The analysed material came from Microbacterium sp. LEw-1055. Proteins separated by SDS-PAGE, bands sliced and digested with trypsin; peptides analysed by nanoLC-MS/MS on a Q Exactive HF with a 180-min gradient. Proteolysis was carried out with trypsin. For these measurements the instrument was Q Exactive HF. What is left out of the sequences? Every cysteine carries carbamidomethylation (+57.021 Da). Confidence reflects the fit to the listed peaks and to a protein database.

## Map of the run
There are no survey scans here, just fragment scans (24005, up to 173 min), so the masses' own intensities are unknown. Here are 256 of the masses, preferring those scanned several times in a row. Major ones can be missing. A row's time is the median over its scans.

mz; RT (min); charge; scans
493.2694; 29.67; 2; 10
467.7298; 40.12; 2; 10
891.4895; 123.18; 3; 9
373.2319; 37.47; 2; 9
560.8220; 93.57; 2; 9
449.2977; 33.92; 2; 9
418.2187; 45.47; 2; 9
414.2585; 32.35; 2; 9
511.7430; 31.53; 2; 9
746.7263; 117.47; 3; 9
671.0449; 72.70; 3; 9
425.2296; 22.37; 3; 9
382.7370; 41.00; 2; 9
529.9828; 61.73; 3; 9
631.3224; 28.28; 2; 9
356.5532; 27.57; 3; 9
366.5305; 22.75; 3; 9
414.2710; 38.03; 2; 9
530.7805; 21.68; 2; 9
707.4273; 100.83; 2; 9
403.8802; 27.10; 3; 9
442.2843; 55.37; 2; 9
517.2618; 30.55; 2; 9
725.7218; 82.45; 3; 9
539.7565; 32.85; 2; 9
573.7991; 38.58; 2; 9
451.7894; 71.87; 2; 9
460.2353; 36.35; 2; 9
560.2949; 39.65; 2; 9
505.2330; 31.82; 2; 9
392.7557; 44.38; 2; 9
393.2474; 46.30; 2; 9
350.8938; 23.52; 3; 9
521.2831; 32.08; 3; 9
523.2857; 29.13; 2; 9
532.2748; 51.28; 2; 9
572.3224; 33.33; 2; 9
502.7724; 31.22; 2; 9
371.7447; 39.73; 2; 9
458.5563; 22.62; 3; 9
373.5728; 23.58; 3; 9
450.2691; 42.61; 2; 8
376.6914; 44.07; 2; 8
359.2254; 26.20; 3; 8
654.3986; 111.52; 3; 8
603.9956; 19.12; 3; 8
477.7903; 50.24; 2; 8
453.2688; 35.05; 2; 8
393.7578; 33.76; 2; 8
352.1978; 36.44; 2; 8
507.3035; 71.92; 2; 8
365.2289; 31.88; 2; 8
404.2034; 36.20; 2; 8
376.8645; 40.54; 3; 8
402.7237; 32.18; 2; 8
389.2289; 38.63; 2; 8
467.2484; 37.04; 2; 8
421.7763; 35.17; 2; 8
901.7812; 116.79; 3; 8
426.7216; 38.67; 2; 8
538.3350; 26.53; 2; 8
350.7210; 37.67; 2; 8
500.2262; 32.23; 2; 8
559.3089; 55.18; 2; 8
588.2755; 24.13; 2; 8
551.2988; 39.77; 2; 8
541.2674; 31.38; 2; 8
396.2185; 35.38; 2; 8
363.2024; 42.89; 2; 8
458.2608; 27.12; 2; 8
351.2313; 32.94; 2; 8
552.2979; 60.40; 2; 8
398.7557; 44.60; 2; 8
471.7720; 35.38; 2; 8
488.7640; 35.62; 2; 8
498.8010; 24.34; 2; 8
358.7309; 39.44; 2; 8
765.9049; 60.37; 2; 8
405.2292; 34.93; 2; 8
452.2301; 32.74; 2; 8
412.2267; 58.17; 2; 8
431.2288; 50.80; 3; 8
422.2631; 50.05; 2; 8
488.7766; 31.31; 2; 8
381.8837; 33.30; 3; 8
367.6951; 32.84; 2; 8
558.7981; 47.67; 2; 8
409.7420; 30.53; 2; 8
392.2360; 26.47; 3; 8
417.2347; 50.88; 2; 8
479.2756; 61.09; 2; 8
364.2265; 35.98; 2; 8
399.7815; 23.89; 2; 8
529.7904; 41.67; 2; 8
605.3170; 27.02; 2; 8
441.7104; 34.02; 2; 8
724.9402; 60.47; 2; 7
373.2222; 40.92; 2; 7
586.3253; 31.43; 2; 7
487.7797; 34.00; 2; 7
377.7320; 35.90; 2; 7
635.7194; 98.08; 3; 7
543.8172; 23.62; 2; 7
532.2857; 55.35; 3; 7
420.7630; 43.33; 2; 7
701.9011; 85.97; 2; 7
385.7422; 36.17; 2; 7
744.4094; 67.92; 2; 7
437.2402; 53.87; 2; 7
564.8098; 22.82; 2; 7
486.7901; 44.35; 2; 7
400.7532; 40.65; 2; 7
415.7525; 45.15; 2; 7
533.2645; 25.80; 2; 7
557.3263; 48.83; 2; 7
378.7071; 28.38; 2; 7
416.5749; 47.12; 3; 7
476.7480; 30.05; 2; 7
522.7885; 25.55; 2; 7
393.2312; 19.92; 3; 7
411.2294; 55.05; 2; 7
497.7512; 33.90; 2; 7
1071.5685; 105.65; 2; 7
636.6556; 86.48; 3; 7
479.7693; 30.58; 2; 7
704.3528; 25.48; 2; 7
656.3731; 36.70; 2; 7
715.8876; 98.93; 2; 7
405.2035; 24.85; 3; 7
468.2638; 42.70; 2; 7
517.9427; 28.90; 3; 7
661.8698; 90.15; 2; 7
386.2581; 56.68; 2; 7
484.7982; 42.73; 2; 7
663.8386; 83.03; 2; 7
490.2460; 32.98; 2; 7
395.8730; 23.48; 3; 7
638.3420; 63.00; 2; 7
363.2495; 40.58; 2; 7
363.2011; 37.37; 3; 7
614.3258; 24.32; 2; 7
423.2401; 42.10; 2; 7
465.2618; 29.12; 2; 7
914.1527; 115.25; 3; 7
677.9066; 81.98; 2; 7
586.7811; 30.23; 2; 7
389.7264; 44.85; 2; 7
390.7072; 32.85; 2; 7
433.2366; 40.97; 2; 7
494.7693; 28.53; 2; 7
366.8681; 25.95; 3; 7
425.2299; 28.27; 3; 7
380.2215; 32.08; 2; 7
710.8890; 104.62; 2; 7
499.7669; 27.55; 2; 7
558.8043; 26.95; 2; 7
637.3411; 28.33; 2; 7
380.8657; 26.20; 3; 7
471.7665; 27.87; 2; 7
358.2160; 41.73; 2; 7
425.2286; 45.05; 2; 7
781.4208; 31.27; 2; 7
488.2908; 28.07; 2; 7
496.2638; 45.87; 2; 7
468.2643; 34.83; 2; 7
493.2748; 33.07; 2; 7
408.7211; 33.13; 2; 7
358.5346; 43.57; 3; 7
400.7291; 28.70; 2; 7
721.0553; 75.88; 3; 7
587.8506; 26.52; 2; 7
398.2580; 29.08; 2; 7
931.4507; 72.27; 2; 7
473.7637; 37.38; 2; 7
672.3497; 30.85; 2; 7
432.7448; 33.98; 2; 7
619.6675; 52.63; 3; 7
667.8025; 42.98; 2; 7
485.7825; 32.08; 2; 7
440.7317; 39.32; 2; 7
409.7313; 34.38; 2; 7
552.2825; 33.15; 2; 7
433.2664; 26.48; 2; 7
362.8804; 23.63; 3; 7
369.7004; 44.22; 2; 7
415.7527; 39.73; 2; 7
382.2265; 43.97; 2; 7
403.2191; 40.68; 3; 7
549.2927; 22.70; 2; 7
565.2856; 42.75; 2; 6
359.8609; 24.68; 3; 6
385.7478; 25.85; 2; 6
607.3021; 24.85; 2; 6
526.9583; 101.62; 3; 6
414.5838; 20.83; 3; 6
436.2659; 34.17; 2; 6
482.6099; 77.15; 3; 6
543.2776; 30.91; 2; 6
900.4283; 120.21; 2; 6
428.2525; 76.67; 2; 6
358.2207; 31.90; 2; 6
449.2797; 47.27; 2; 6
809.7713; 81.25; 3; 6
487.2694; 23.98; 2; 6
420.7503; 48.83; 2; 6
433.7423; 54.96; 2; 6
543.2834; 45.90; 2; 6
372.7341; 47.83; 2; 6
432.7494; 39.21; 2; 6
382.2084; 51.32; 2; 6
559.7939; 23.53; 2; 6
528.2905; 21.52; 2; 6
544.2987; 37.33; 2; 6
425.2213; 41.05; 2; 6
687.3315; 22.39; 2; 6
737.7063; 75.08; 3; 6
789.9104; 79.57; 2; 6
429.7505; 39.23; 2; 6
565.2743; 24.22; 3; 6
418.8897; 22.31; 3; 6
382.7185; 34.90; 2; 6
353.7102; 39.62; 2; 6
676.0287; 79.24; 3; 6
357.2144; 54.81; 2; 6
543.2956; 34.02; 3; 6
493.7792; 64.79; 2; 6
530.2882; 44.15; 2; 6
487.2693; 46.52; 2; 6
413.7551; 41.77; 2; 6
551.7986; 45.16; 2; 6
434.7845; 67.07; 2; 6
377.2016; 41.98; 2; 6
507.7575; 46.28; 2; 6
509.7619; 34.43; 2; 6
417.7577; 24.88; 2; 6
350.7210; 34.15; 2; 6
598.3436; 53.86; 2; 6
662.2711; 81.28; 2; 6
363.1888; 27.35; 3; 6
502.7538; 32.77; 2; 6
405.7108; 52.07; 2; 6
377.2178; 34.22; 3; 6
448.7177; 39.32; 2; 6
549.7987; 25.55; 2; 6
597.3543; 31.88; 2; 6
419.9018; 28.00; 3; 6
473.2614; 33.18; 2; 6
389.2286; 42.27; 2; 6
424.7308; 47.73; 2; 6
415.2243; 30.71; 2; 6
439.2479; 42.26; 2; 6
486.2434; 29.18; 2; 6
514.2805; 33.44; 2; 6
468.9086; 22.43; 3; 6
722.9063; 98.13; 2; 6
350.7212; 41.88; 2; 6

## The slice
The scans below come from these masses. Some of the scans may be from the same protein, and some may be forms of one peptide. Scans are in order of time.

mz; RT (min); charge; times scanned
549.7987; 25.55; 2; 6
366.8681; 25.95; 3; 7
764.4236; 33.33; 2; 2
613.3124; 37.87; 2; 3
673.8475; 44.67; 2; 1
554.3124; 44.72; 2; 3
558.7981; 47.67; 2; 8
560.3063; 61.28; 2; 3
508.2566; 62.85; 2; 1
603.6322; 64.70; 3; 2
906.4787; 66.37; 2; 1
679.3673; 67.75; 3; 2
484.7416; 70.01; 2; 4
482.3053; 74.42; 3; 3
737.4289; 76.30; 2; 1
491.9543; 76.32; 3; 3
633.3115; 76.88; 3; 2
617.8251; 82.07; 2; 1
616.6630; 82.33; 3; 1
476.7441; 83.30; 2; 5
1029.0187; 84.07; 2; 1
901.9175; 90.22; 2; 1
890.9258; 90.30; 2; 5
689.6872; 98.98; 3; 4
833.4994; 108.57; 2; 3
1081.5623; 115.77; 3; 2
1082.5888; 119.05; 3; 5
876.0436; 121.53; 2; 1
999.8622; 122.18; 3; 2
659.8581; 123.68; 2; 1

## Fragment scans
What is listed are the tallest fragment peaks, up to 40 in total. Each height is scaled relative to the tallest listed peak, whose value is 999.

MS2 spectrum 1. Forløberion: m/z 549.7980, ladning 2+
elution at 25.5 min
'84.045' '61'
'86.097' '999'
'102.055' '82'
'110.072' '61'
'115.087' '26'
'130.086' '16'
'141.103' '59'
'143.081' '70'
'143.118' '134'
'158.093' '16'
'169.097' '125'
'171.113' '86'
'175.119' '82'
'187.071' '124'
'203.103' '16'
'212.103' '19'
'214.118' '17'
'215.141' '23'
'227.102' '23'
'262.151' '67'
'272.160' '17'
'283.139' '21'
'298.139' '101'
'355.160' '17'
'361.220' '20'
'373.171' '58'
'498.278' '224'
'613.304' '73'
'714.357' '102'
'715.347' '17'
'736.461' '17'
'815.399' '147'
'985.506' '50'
Fragment annotation:
175.12,y1 +R
262.15,y2 +S
361.22,y3 +V
498.28,y4 +H
613.30,y5 +D
714.36,y6 +T
815.40,y7 +T
985.51,y9 +GI
171.11,b2 +LG
158.09,y1-17
143.12,a2
203.10,int. TT
215.14,int. IT
272.16,int. GIT
86.10,immonium L/I
110.07,immonium H
Candidate: LGITTDHVSR
Confidence: 99%

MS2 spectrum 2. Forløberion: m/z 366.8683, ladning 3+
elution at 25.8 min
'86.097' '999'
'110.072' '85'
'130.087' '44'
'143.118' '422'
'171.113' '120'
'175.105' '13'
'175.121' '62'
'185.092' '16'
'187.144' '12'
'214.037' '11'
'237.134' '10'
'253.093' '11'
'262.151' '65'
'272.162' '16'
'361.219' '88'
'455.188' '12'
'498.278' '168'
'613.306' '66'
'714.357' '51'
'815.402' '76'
Same neutral mass as scan 1, in a different charge state and at about the same time. The peaks in common include that scan's b2, y1, y2, y3, y4, y5, y6 and y7.
Fragment annotation:
175.12,y1 +R
262.15,y2 +S
361.22,y3 +V
498.28,y4 +H
613.31,y5 +D
714.36,y6 +T
815.40,y7 +T
171.11,b2 +LG
143.12,a2
237.13,int. HV
253.09,int. DH
272.16,int. GIT
455.19,int. TTDH
86.10,immonium L/I
110.07,immonium H
Candidate: LGITTDHVSR
Confidence: 99%

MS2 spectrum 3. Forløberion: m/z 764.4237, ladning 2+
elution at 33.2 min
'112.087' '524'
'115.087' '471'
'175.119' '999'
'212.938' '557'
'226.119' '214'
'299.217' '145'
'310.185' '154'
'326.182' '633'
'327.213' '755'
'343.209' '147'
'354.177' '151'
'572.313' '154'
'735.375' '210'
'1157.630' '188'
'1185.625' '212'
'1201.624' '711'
Fragment annotation:
175.12,y1 +R
343.21,y3 +PA
572.31,y6 +TGA
735.38,y7 +Y
1201.62,y11
327.21,b3 +IGR
1185.63,b11
326.18,y3-17
310.19,b3-17
299.22,a3
1157.63,a11
226.12,int. PQ
354.18,int. PQQ
112.09,immonium R-17
Candidate: IGRPQQLYTGAPAR
Confidence: 90%

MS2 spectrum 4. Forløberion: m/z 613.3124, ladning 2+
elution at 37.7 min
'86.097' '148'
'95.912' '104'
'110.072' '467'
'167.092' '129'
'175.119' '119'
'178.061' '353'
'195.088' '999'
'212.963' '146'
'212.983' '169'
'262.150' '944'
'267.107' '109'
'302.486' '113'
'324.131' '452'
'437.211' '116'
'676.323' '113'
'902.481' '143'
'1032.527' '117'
Fragment annotation:
175.12,y1 +R
262.15,y2 +S
676.32,y6
902.48,y8 +LL
195.09,b2 +GH
324.13,b3 +E
437.21,b4 +L
167.09,a2
267.11,int. HE
86.10,immonium L/I
110.07,immonium H
Candidate: GHELLAEVDSR
Confidence: 99%

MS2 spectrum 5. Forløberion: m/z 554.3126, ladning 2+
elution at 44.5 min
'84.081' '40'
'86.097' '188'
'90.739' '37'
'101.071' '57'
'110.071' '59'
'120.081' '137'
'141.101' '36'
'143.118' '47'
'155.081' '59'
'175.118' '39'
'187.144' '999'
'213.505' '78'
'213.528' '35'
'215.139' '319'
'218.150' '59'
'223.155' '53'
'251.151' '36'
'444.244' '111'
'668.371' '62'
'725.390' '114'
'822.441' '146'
Fragment annotation:
175.12,y1 +R
668.37,y6
725.39,y7 +G
822.44,y8 +P
215.14,b2 +TI
187.14,a2
155.08,int. PG
86.10,immonium L/I
Candidate: TIAPGPGEIPR
Confidence: 99%

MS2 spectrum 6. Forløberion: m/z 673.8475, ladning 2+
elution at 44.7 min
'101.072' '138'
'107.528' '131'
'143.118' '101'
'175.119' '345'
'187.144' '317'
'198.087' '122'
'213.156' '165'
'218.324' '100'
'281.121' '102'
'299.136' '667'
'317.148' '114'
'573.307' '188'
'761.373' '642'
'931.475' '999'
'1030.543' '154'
Fragment annotation:
175.12,y1 +R
573.31,y5
761.37,y7 +GM
931.48,y9 +GI
1030.54,y10 +V
317.15,b4
198.09,b3-18
299.14,b4-18
101.07,immonium Q
Candidate: GSATVGIGMGQVNR
Confidence: 90%

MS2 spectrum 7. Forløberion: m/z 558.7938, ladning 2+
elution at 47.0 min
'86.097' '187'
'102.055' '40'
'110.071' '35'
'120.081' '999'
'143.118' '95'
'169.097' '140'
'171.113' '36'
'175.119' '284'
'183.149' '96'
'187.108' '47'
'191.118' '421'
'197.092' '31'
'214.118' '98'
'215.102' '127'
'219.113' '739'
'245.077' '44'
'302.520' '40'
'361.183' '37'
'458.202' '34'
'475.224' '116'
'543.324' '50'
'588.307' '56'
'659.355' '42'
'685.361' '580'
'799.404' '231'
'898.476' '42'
Fragment annotation:
175.12,y1 +R
361.18,y3 +GE
475.22,y4 +N
588.31,y5 +I
685.36,y6 +P
799.40,y7 +N
898.48,y8 +V
219.11,b2 +FA
458.20,y4-17
191.12,a2
143.12,int. AV-28
171.11,int. AV
214.12,int. VN
86.10,immonium L/I
102.06,immonium E
120.08,immonium F
Candidate: FAVNPINGER
Confidence: 99%

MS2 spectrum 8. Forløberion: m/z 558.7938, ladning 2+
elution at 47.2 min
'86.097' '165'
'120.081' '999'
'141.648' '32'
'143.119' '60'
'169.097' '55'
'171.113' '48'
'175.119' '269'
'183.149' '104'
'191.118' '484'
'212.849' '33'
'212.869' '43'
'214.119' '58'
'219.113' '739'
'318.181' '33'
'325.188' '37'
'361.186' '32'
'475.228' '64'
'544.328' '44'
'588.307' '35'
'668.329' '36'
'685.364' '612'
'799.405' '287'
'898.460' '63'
The same precursor as scan 7 and at about the same time. Recurring here: scan 7's b2, y1, y3, y4, y5, y6, y7 and y8.
Fragment annotation:
175.12,y1 +R
361.19,y3 +GE
475.23,y4 +N
588.31,y5 +I
685.36,y6 +P
799.41,y7 +N
898.46,y8 +V
219.11,b2 +FA
318.18,b3 +V
668.33,y6-17
191.12,a2
143.12,int. AV-28
171.11,int. AV
214.12,int. VN
325.19,int. NPI
86.10,immonium L/I
120.08,immonium F
Candidate: FAVNPINGER
Confidence: 99%

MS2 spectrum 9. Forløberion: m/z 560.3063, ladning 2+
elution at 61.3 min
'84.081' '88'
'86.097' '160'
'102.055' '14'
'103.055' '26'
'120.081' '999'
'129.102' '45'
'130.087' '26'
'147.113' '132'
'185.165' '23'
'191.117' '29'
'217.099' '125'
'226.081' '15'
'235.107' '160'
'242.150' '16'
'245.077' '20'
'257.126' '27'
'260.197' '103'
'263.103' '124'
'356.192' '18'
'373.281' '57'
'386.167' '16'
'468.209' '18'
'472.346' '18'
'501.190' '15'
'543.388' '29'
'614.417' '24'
Fragment annotation:
147.11,y1 +K
260.20,y2 +L
373.28,y3 +I
472.35,y4 +V
543.39,y5 +A
614.42,y6 +A
263.10,b2 +FD
129.10,y1-18
130.09,y1-17
235.11,a2
242.15,int. AAV
245.08,int. DE
257.13,int. NAA
356.19,int. NAAV
386.17,int. ENAA
84.08,immonium K-17
86.10,immonium L/I
102.06,immonium E
120.08,immonium F
Candidate: FDENAAVILK
Confidence: 99%

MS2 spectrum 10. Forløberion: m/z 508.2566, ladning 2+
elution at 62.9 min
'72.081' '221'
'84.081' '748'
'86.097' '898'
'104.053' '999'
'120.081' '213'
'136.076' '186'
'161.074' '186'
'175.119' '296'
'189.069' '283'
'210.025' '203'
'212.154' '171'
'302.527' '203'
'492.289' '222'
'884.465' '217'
Fragment annotation:
175.12,y1 +R
492.29,y4 +FLG
884.47,y8
189.07,b2 +MG
161.07,a2
86.10,immonium L/I
104.05,immonium M
120.08,immonium F
136.08,immonium Y
Candidate: MGATYFLGR
Confidence: 98%

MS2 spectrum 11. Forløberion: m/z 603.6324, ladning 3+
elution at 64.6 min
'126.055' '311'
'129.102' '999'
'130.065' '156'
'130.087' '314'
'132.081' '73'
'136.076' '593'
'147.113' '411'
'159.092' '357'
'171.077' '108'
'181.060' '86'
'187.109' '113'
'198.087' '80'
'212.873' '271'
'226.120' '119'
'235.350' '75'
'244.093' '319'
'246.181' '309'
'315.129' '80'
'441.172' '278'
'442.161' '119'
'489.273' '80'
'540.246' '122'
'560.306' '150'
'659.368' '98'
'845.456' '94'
Fragment annotation:
147.11,y1 +K
246.18,y2 +V
489.27,y4 +NE
560.31,y5 +A
659.37,y6 +V
845.46,y7 +W
129.10,y1-18
130.09,y1-17
198.09,b2-18
441.17,b5-18
442.16,b5-17
540.25,b6-18
244.09,int. NE
315.13,int. ANE
136.08,immonium Y
159.09,immonium W
Candidate: QSGADVYDKWVANEVK
Confidence: 90%

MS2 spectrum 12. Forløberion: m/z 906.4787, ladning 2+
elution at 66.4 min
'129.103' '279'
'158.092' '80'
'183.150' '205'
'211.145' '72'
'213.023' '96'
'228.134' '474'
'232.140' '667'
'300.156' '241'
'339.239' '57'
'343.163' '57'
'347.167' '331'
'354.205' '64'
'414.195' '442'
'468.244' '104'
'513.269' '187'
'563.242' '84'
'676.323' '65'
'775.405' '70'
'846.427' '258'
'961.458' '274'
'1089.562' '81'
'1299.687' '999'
Fragment annotation:
232.14,y2 +GR
347.17,y3 +D
563.24,y5 +TD
676.32,y6 +I
775.41,y7 +V
846.43,y8 +A
961.46,y9 +D
1089.56,y10 +K
1299.69,y12 +PL
300.16,b3 +ADL
414.20,b4 +N
513.27,b5 +V
158.09,y1-17
183.15,int. PL-28
211.15,int. PL
228.13,int. LN
339.24,int. PLK
343.16,int. DLN
Candidate: ADLNVPLKDAVITDDGR
Confidence: 99%

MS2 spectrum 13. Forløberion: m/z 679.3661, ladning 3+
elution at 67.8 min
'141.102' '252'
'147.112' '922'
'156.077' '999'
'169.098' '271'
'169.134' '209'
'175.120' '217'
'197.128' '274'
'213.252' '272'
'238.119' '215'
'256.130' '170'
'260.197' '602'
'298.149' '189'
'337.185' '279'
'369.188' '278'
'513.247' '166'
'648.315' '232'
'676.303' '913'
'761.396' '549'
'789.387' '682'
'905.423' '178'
Fragment annotation:
147.11,y1 +K
260.20,y2 +L
369.19,b3 +RPD
676.30,b6 +GSY
789.39,b7 +I
761.40,a7
Candidate: RPDGSYIKFDENAAVILK
Confidence: 90%

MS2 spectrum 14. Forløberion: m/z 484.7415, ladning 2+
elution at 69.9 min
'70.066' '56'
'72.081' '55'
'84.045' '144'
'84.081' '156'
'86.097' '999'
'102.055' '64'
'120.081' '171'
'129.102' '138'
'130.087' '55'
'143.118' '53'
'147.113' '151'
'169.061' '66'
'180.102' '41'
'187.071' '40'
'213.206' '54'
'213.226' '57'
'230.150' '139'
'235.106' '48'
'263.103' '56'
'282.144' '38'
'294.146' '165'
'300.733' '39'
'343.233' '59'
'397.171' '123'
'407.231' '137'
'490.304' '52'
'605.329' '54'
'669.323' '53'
Fragment annotation:
147.11,y1 +K
294.15,y2 +M(ox)
407.23,y3 +L
669.32,y5 +DF
187.07,b2 +EG
129.10,y1-18
130.09,y1-17
230.15,y2-64
343.23,y3-64
490.30,y4-64
605.33,y5-64
169.06,b2-18
282.14,b3-18
397.17,b4-18
102.06,a1
235.11,int. DF-28
263.10,int. DF
84.05,immonium E-18
84.08,immonium K-17
86.10,immonium L/I
120.08,immonium F
Candidate: EGLDFLM(ox)K
Confidence: 99%

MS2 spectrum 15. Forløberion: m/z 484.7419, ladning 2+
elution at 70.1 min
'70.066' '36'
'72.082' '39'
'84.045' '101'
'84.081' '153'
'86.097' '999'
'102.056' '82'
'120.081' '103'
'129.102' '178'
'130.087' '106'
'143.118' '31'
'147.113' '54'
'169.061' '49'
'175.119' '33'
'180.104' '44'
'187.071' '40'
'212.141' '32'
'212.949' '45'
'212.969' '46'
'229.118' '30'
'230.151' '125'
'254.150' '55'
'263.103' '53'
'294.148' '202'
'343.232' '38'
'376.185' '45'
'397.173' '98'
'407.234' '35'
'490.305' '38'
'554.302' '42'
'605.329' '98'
The same precursor as scan 14 and at about the same time. Recurring here: scan 14's b2, y1, y2 and y3.
Fragment annotation:
147.11,y1 +K
294.15,y2 +M(ox)
407.23,y3 +L
554.30,y4 +F
187.07,b2 +EG
129.10,y1-18
130.09,y1-17
230.15,y2-64
343.23,y3-64
490.31,y4-64
605.33,y5-64
169.06,b2-18
397.17,b4-18
102.06,a1
229.12,int. LD
263.10,int. DF
376.19,int. LDF
84.05,immonium E-18
84.08,immonium K-17
86.10,immonium L/I
120.08,immonium F
Candidate: EGLDFLM(ox)K
Confidence: 99%

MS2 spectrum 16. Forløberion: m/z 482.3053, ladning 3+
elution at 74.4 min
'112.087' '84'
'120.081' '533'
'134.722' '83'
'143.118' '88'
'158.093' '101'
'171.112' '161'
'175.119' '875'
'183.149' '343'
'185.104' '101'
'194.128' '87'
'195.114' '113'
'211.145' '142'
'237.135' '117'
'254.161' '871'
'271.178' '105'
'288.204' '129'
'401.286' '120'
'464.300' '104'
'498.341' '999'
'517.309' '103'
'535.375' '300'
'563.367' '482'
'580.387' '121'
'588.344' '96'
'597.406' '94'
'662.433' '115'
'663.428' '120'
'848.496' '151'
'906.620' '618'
Fragment annotation:
175.12,y1 +R
288.20,y2 +L
401.29,y3 +I
498.34,y4 +P
597.41,y5 +V
906.62,y8 +PLV
580.39,y10^2 +PR
171.11,b2 +IG
848.50,b8
158.09,y1-17
271.18,y2-17
143.12,a2
183.15,int. PL-28
211.15,int. PL
254.16,int. PR
464.30,int. PRPL
563.37,int. PRPLV
662.43,int. PRPLVV
112.09,immonium R-17
Candidate: IGDPRPLVVPILR
Confidence: 99%

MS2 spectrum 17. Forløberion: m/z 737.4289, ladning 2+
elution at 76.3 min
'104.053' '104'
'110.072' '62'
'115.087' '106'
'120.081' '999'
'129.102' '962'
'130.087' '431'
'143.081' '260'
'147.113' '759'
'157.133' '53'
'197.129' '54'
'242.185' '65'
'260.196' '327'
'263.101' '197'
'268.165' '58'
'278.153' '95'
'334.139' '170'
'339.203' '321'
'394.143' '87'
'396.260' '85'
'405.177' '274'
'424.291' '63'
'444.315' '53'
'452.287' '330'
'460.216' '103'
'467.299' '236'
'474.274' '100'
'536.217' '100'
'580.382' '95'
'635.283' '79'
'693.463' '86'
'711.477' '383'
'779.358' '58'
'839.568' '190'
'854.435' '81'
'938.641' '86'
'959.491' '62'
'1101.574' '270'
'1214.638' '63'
Fragment annotation:
147.11,y1 +K
260.20,y2 +I
444.32,y4 +AI
711.48,y7 +PAV
839.57,y8 +K
938.64,y9 +V
143.08,b2 +AA
405.18,b4 +FD
536.22,b5 +M
635.28,b6 +V
1101.57,b11
1214.64,b12 +I
129.10,y1-18
130.09,y1-17
242.19,y2-18
115.09,a2
263.10,int. FD
268.17,int. PAV
334.14,int. AFD
339.20,int. PAVA
394.14,int. FDM
396.26,int. VKPA
452.29,int. PAVAI
104.05,immonium M
120.08,immonium F
Candidate: AAFDMVKPAVAIIK
Confidence: 99%

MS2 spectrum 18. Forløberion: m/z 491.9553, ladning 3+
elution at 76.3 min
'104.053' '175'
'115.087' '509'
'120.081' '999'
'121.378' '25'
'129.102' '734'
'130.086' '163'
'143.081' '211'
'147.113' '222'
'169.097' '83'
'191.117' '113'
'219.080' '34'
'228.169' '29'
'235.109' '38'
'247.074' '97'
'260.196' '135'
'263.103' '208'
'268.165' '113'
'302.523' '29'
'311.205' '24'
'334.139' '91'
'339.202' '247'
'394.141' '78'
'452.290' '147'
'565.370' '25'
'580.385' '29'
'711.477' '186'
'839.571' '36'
Same neutral mass as scan 17, in a different charge state and at about the same time. The peaks in common include scan 17's b2, y1, y2, y7 and y8.
Fragment annotation:
147.11,y1 +K
260.20,y2 +I
711.48,y7
839.57,y8 +K
143.08,b2 +AA
129.10,y1-18
130.09,y1-17
115.09,a2
169.10,int. PA
219.08,int. DM-28
228.17,int. VK
235.11,int. FD-28
247.07,int. DM
263.10,int. FD
268.17,int. PAV
334.14,int. AFD
339.20,int. PAVA
394.14,int. FDM
452.29,int. PAVAI
565.37,int. PAVAII
104.05,immonium M
120.08,immonium F
Candidate: AAFDMVKPAVAIIK
Confidence: 90%

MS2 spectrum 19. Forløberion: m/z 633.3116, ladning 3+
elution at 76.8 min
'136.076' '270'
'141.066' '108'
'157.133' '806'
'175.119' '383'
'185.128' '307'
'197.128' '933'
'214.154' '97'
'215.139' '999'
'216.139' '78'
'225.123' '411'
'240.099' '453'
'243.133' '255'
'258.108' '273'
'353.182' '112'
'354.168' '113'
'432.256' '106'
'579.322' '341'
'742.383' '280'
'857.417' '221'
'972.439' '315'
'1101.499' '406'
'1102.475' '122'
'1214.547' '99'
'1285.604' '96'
Fragment annotation:
175.12,y1 +R
432.26,y3 +KE
579.32,y4 +F
742.38,y5 +Y
857.42,y6 +D
972.44,y7 +D
1101.50,y8 +E
1214.55,y9 +L
1285.60,y10 +A
243.13,b2 +EL
225.12,b2-18
354.17,b3-18
215.14,a2
157.13,int. IA-28
185.13,int. IA
240.10,int. EQ-18
258.11,int. EQ
136.08,immonium Y
Candidate: ELEQIALEDDYFKER
Confidence: 99%

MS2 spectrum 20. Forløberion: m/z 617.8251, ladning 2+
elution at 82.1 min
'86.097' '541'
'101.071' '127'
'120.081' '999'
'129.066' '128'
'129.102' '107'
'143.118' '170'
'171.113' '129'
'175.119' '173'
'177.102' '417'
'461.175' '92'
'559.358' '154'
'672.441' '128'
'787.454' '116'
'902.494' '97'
Fragment annotation:
175.12,y1 +R
559.36,y5
672.44,y6 +L
902.49,y8 +DD
129.07,b2 +GA
101.07,a2
86.10,immonium L/I
120.08,immonium F
Candidate: GAGFDDLTVLAR
Confidence: 99%

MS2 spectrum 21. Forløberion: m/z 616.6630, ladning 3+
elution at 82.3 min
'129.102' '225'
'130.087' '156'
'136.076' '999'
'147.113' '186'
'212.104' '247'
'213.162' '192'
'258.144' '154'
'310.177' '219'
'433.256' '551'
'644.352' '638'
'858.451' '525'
Fragment annotation:
147.11,y1 +K
310.18,y2 +Y
433.26,b3 +RLY
644.35,b5 +PN
858.45,b7 +VD
129.10,y1-18
130.09,y1-17
212.10,int. PN
213.16,int. VI
258.14,int. TGV
136.08,immonium Y
Candidate: RLYPNVDFYTGVIYK
Confidence: 90%

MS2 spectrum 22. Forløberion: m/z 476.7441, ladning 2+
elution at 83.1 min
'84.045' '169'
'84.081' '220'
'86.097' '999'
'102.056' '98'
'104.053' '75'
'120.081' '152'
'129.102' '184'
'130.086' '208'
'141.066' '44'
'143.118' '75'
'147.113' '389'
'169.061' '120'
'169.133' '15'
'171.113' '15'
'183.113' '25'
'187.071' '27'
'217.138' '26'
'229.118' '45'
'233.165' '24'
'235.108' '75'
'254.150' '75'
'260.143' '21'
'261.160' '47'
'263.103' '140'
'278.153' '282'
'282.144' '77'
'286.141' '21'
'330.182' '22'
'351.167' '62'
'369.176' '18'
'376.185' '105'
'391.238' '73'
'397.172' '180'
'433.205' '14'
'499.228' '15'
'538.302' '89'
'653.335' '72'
Relative to scan 14, this peptide measures about 15.99 Da lighter. Recurring here: that scan's b2 and y1. Shifted by that mass: scan 14's y2 to 278.15, y3 to 391.24, y5 to 653.34.
Fragment annotation:
147.11,y1 +K
278.15,y2 +M
391.24,y3 +L
538.30,y4 +F
653.34,y5 +D
187.07,b2 +EG
129.10,y1-18
130.09,y1-17
260.14,y2-18
169.06,b2-18
282.14,b3-18
397.17,b4-18
102.06,a1
143.12,int. GL-28
171.11,int. GL
229.12,int. LD
233.17,int. FL-28
235.11,int. DF-28
261.16,int. FL
263.10,int. DF
286.14,int. GLD
376.19,int. LDF
433.21,int. GLDF
84.05,immonium E-18
84.08,immonium K-17
86.10,immonium L/I
104.05,immonium M
120.08,immonium F
Candidate: EGLDFLMK
Confidence: 99%

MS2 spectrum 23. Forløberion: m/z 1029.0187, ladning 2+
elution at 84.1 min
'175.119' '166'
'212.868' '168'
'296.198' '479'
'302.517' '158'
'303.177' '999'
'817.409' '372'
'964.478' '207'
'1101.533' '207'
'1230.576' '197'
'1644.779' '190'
Fragment annotation:
175.12,y1 +R
303.18,y2 +Q
817.41,y8
964.48,y9 +F
1101.53,y10 +H
1230.58,y11 +E
1644.78,y15
296.20,b3-18
Candidate: VTLVGDELEHFGTAGLDQR
Confidence: 90%

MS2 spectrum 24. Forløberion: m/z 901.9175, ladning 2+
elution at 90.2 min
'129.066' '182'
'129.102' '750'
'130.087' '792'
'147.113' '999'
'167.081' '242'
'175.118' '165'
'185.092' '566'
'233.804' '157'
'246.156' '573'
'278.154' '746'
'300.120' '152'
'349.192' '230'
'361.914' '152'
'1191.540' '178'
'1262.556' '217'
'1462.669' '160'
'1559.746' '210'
Fragment annotation:
147.11,y1 +K
278.15,y2 +M
349.19,y3 +A
1191.54,y10
1559.75,y14
129.07,b2 +GA
129.10,y1-18
130.09,y1-17
167.08,int. PS-18
185.09,int. PS
300.12,int. DPS
Candidate: GADPSLASSEFLQEAMK plus a sodium ion in place of a proton (+21.982 Da), site not determined
Confidence: 90%

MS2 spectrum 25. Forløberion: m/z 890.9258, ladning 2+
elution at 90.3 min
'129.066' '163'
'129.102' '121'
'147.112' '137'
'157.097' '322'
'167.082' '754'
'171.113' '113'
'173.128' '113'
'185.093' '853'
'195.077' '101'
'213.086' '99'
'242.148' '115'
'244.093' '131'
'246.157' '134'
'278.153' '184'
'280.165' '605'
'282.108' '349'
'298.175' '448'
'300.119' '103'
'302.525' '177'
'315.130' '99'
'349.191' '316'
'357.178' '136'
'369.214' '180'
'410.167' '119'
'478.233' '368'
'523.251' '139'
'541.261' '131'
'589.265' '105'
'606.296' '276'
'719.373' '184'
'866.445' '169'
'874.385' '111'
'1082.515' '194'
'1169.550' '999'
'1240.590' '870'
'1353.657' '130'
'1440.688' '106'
Against scan 24, this peptide measures about 21.98 Da lighter. Shared peaks include scan 24's b2, y1, y2 and y3. Moved by the same mass: that scan's y10 to 1169.55.
Fragment annotation:
147.11,y1 +K
278.15,y2 +M
349.19,y3 +A
478.23,y4 +E
606.30,y5 +Q
719.37,y6 +L
866.45,y7 +F
1082.52,y9 +SE
1169.55,y10 +S
1240.59,y11 +A
1353.66,y12 +L
1440.69,y13 +S
129.07,b2 +GA
244.09,b3 +D
541.26,b6 +PSL
129.10,y1-18
589.27,y5-17
410.17,b5-18
523.25,b6-18
157.10,int. PS-28
167.08,int. PS-18
185.09,int. PS
213.09,int. DP
242.15,int. LQ
280.17,int. PSL-18
282.11,int. DPS-18
298.18,int. PSL
300.12,int. DPS
369.21,int. PSLA
Candidate: GADPSLASSEFLQEAMK
Confidence: 99%

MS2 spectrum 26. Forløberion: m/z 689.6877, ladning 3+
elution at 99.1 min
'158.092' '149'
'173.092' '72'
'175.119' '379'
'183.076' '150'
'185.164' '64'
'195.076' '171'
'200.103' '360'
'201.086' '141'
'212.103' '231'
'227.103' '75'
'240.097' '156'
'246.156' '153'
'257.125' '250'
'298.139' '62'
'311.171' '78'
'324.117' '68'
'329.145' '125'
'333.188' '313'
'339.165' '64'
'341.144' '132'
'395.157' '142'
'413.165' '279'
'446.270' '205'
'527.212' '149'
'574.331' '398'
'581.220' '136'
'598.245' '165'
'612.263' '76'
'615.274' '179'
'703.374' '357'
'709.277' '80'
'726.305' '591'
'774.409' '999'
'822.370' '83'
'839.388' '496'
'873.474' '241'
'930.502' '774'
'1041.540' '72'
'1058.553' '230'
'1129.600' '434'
Fragment annotation:
175.12,y1 +R
246.16,y2 +A
333.19,y3 +S
446.27,y4 +L
574.33,y5 +Q
703.37,y6 +E
774.41,y7 +A
873.47,y8 +V
930.50,y9 +G
1058.55,y10 +Q
1129.60,y11 +A
212.10,b2 +NP
341.14,b3 +E
527.21,b5 +AD
598.25,b6 +A
726.31,b7 +Q
839.39,b8 +L
158.09,y1-17
1041.54,y10-17
195.08,b2-17
324.12,b3-17
395.16,b4-17
581.22,b6-17
709.28,b7-17
822.37,b8-17
173.09,int. EA-28
183.08,int. EA-18
200.10,int. AQ
201.09,int. EA
227.10,int. PE
257.13,int. AQG
298.14,int. PEA
329.15,int. AEQ
413.17,int. PEAD
612.26,int. PEADAQ
Candidate: NPEADAQLVAQGVAEQLSAR
Confidence: 99%

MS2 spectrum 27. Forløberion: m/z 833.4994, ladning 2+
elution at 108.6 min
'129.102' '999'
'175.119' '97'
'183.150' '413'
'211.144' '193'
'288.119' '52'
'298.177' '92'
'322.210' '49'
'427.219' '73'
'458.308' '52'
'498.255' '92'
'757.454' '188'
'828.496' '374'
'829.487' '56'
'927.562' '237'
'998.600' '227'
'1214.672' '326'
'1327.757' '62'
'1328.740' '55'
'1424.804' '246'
Fragment annotation:
175.12,y1 +R
458.31,y4 +AIV
757.45,y7 +AVE
828.50,y8 +A
927.56,y9 +V
998.60,y10 +A
1214.67,y12 +SE
1327.76,y13 +L
1424.80,y14 +P
322.21,b3-17
183.15,int. PL-28
211.14,int. PL
288.12,int. SEA
298.18,int. PLS
427.22,int. PLSE
498.26,int. PLSEA
Candidate: LKPLSEAVAAVEAIVR
Confidence: 99%

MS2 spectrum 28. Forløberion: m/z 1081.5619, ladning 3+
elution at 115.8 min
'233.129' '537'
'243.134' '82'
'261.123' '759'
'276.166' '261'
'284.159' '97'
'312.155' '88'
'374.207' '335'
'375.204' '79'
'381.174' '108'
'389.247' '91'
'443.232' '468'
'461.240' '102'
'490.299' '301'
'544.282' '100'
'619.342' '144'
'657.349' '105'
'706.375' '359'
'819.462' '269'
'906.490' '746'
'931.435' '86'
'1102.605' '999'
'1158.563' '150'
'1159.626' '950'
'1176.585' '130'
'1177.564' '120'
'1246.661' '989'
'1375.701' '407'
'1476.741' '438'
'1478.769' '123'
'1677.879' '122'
Fragment annotation: -
Candidate: unassigned

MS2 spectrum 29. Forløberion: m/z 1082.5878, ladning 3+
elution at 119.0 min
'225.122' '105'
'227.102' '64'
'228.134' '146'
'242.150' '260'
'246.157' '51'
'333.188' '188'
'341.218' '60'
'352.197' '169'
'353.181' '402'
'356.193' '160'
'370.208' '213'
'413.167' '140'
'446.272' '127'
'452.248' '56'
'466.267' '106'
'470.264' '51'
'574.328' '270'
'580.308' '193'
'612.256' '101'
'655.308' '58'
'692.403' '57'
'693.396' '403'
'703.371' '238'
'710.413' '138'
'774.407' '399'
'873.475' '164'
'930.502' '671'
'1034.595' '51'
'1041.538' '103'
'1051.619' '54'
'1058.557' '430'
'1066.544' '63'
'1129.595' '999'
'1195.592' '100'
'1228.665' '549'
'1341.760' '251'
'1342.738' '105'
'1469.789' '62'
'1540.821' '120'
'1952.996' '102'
Compared with scan 26, the neutral mass is about 1178.70 Da heavier. Recurring here: scan 26's y4, y5, y6, y7, y8, y9, y10 and y11.
Fragment annotation:
246.16,y2 +AR
333.19,y3 +S
446.27,y4 +L
574.33,y5 +Q
703.37,y6 +E
352.20,y6^2
774.41,y7 +A
873.48,y8 +V
930.50,y9 +G
1058.56,y10 +Q
1129.60,y11 +A
1228.67,y12 +V
1341.76,y13 +L
1469.79,y14 +Q
1540.82,y15 +A
1953.00,y19
242.15,b2 +QI
370.21,b3 +Q
710.41,b6 +LNI
1051.62,b9 +LEV
1041.54,y10-17
225.12,b2-17
353.18,b3-17
466.27,b4-17
580.31,b5-17
692.40,b6-18
693.40,b6-17
1034.60,b9-17
227.10,int. PE
228.13,int. LN
341.22,int. LNI
356.19,int. QLN
413.17,int. PEAD
470.26,int. NILE
Candidate: QIQLNILEVKNPEADAQLVAQGVAEQLSAR
Confidence: 99%

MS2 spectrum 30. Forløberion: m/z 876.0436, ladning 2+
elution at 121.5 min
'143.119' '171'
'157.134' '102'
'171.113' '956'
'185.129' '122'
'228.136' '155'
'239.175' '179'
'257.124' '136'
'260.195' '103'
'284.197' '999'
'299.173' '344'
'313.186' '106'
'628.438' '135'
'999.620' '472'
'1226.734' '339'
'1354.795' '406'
Fragment annotation:
260.20,y2 +LK
628.44,y6
999.62,y10
1226.73,y13 +GAV
1354.80,y15 +GA
171.11,b2 +VA
284.20,b3 +L
143.12,a2
157.13,int. AL-28
185.13,int. AL
228.14,int. QV
257.12,int. GAGA
299.17,int. QVA
Candidate: VALLGAGAVGSQVAALLLK
Confidence: 90%

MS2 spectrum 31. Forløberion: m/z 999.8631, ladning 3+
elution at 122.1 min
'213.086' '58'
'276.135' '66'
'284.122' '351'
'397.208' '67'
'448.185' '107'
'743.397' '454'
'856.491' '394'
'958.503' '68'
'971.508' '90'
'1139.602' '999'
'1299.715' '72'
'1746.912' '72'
Fragment annotation:
743.40,y7
856.49,y8 +L
971.51,y9 +D
1139.60,y11 +PA
448.19,b5
958.50,b9
213.09,int. PD
276.14,int. FGA
284.12,int. PAD
397.21,int. LPAD
Candidate: GDFGAIQIRPDFSLVELPADLPAATLDR
Confidence: 60%

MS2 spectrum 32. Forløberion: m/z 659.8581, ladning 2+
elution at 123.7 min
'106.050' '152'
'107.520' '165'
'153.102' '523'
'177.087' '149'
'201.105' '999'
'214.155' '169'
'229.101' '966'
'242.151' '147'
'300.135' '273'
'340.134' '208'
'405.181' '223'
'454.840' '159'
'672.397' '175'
Fragment annotation:
106.05,y1 +S
177.09,y2 +A
405.18,y4 +PM
242.15,b2 +QI
214.16,a2
Candidate: QIAIFVLEPMAS
Confidence: 90%

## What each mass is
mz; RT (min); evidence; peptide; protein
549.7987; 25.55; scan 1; LGITTDHVSR; rpsC
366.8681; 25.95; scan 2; LGITTDHVSR; rpsC
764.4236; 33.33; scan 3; IGRPQQLYTGAPAR; -
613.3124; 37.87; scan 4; GHELLAEVDSR; -
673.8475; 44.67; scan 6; GSATVGIGMGQVNR; purH
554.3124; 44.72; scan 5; TIAPGPGEIPR; -
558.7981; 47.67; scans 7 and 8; FAVNPINGER; -
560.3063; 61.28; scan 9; FDENAAVILK; rplN
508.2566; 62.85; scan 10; MGATYFLGR; -
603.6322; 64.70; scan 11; QSGADVYDKWVANEVK; aglE
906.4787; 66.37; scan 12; ADLNVPLKDAVITDDGR; -
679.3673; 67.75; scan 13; RPDGSYIKFDENAAVILK; rplN
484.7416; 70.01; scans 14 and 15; EGLDFLM(ox)K; -
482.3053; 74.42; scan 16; IGDPRPLVVPILR; -
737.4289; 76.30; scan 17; AAFDMVKPAVAIIK; purH
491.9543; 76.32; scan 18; AAFDMVKPAVAIIK; purH
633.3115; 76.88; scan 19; ELEQIALEDDYFKER; Citrate synthase (A0A147EZR7)
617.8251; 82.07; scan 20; GAGFDDLTVLAR; -
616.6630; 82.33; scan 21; RLYPNVDFYTGVIYK; Citrate synthase (A0A147EZR7)
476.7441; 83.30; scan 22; EGLDFLMK; -
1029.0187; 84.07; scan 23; VTLVGDELEHFGTAGLDQR; -
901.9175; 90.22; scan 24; GADPSLASSEFLQEAMK with a sodium ion in place of a proton (+21.982 Da); the site is not settled; aglE
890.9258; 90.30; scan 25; GADPSLASSEFLQEAMK; aglE
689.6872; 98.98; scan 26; NPEADAQLVAQGVAEQLSAR; rpsC
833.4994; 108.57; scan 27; LKPLSEAVAAVEAIVR; -
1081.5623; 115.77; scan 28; not assigned; -
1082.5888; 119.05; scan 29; QIQLNILEVKNPEADAQLVAQGVAEQLSAR; rpsC
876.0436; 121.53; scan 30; VALLGAGAVGSQVAALLLK; -
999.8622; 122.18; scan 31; GDFGAIQIRPDFSLVELPADLPAATLDR (uncertain); -
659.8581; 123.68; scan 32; QIAIFVLEPMAS; -

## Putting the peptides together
- Scans 1, 2, 26 and 29: 3 peptides of Small ribosomal subunit protein uS3 (rpsC, A0A2T7WQT6, Microbacterium testaceum). These scans cover residues 12-21 and 102-131 of its 252 residues.
- Scans 6, 17 and 18: 2 peptides of Bifunctional purine biosynthesis protein PurH (purH, A0A4Y3QIF2, Microbacterium testaceum). These scans cover residues 277-290 and 447-460 of its 536 residues.
- Scans 9 and 13: 2 peptides of 50S ribosomal protein L14 (rplN, A0ACD4B3V3, Microbacterium maritypicum). These scans cover residues 71-88 of its 122 residues.
- Scans 11, 24 and 25: 2 peptides of Alpha-glucoside ABC transporter substrate-binding protein (aglE, A0A4Y3QSK2, Microbacterium testaceum). These scans cover residues 218-233 and 374-390 of its 442 residues.
- Scans 19 and 21: 2 peptides of Citrate synthase (NS220_04125, A0A147EZR7, Microbacterium testaceum). These scans cover residues 334-363 of its 417 residues.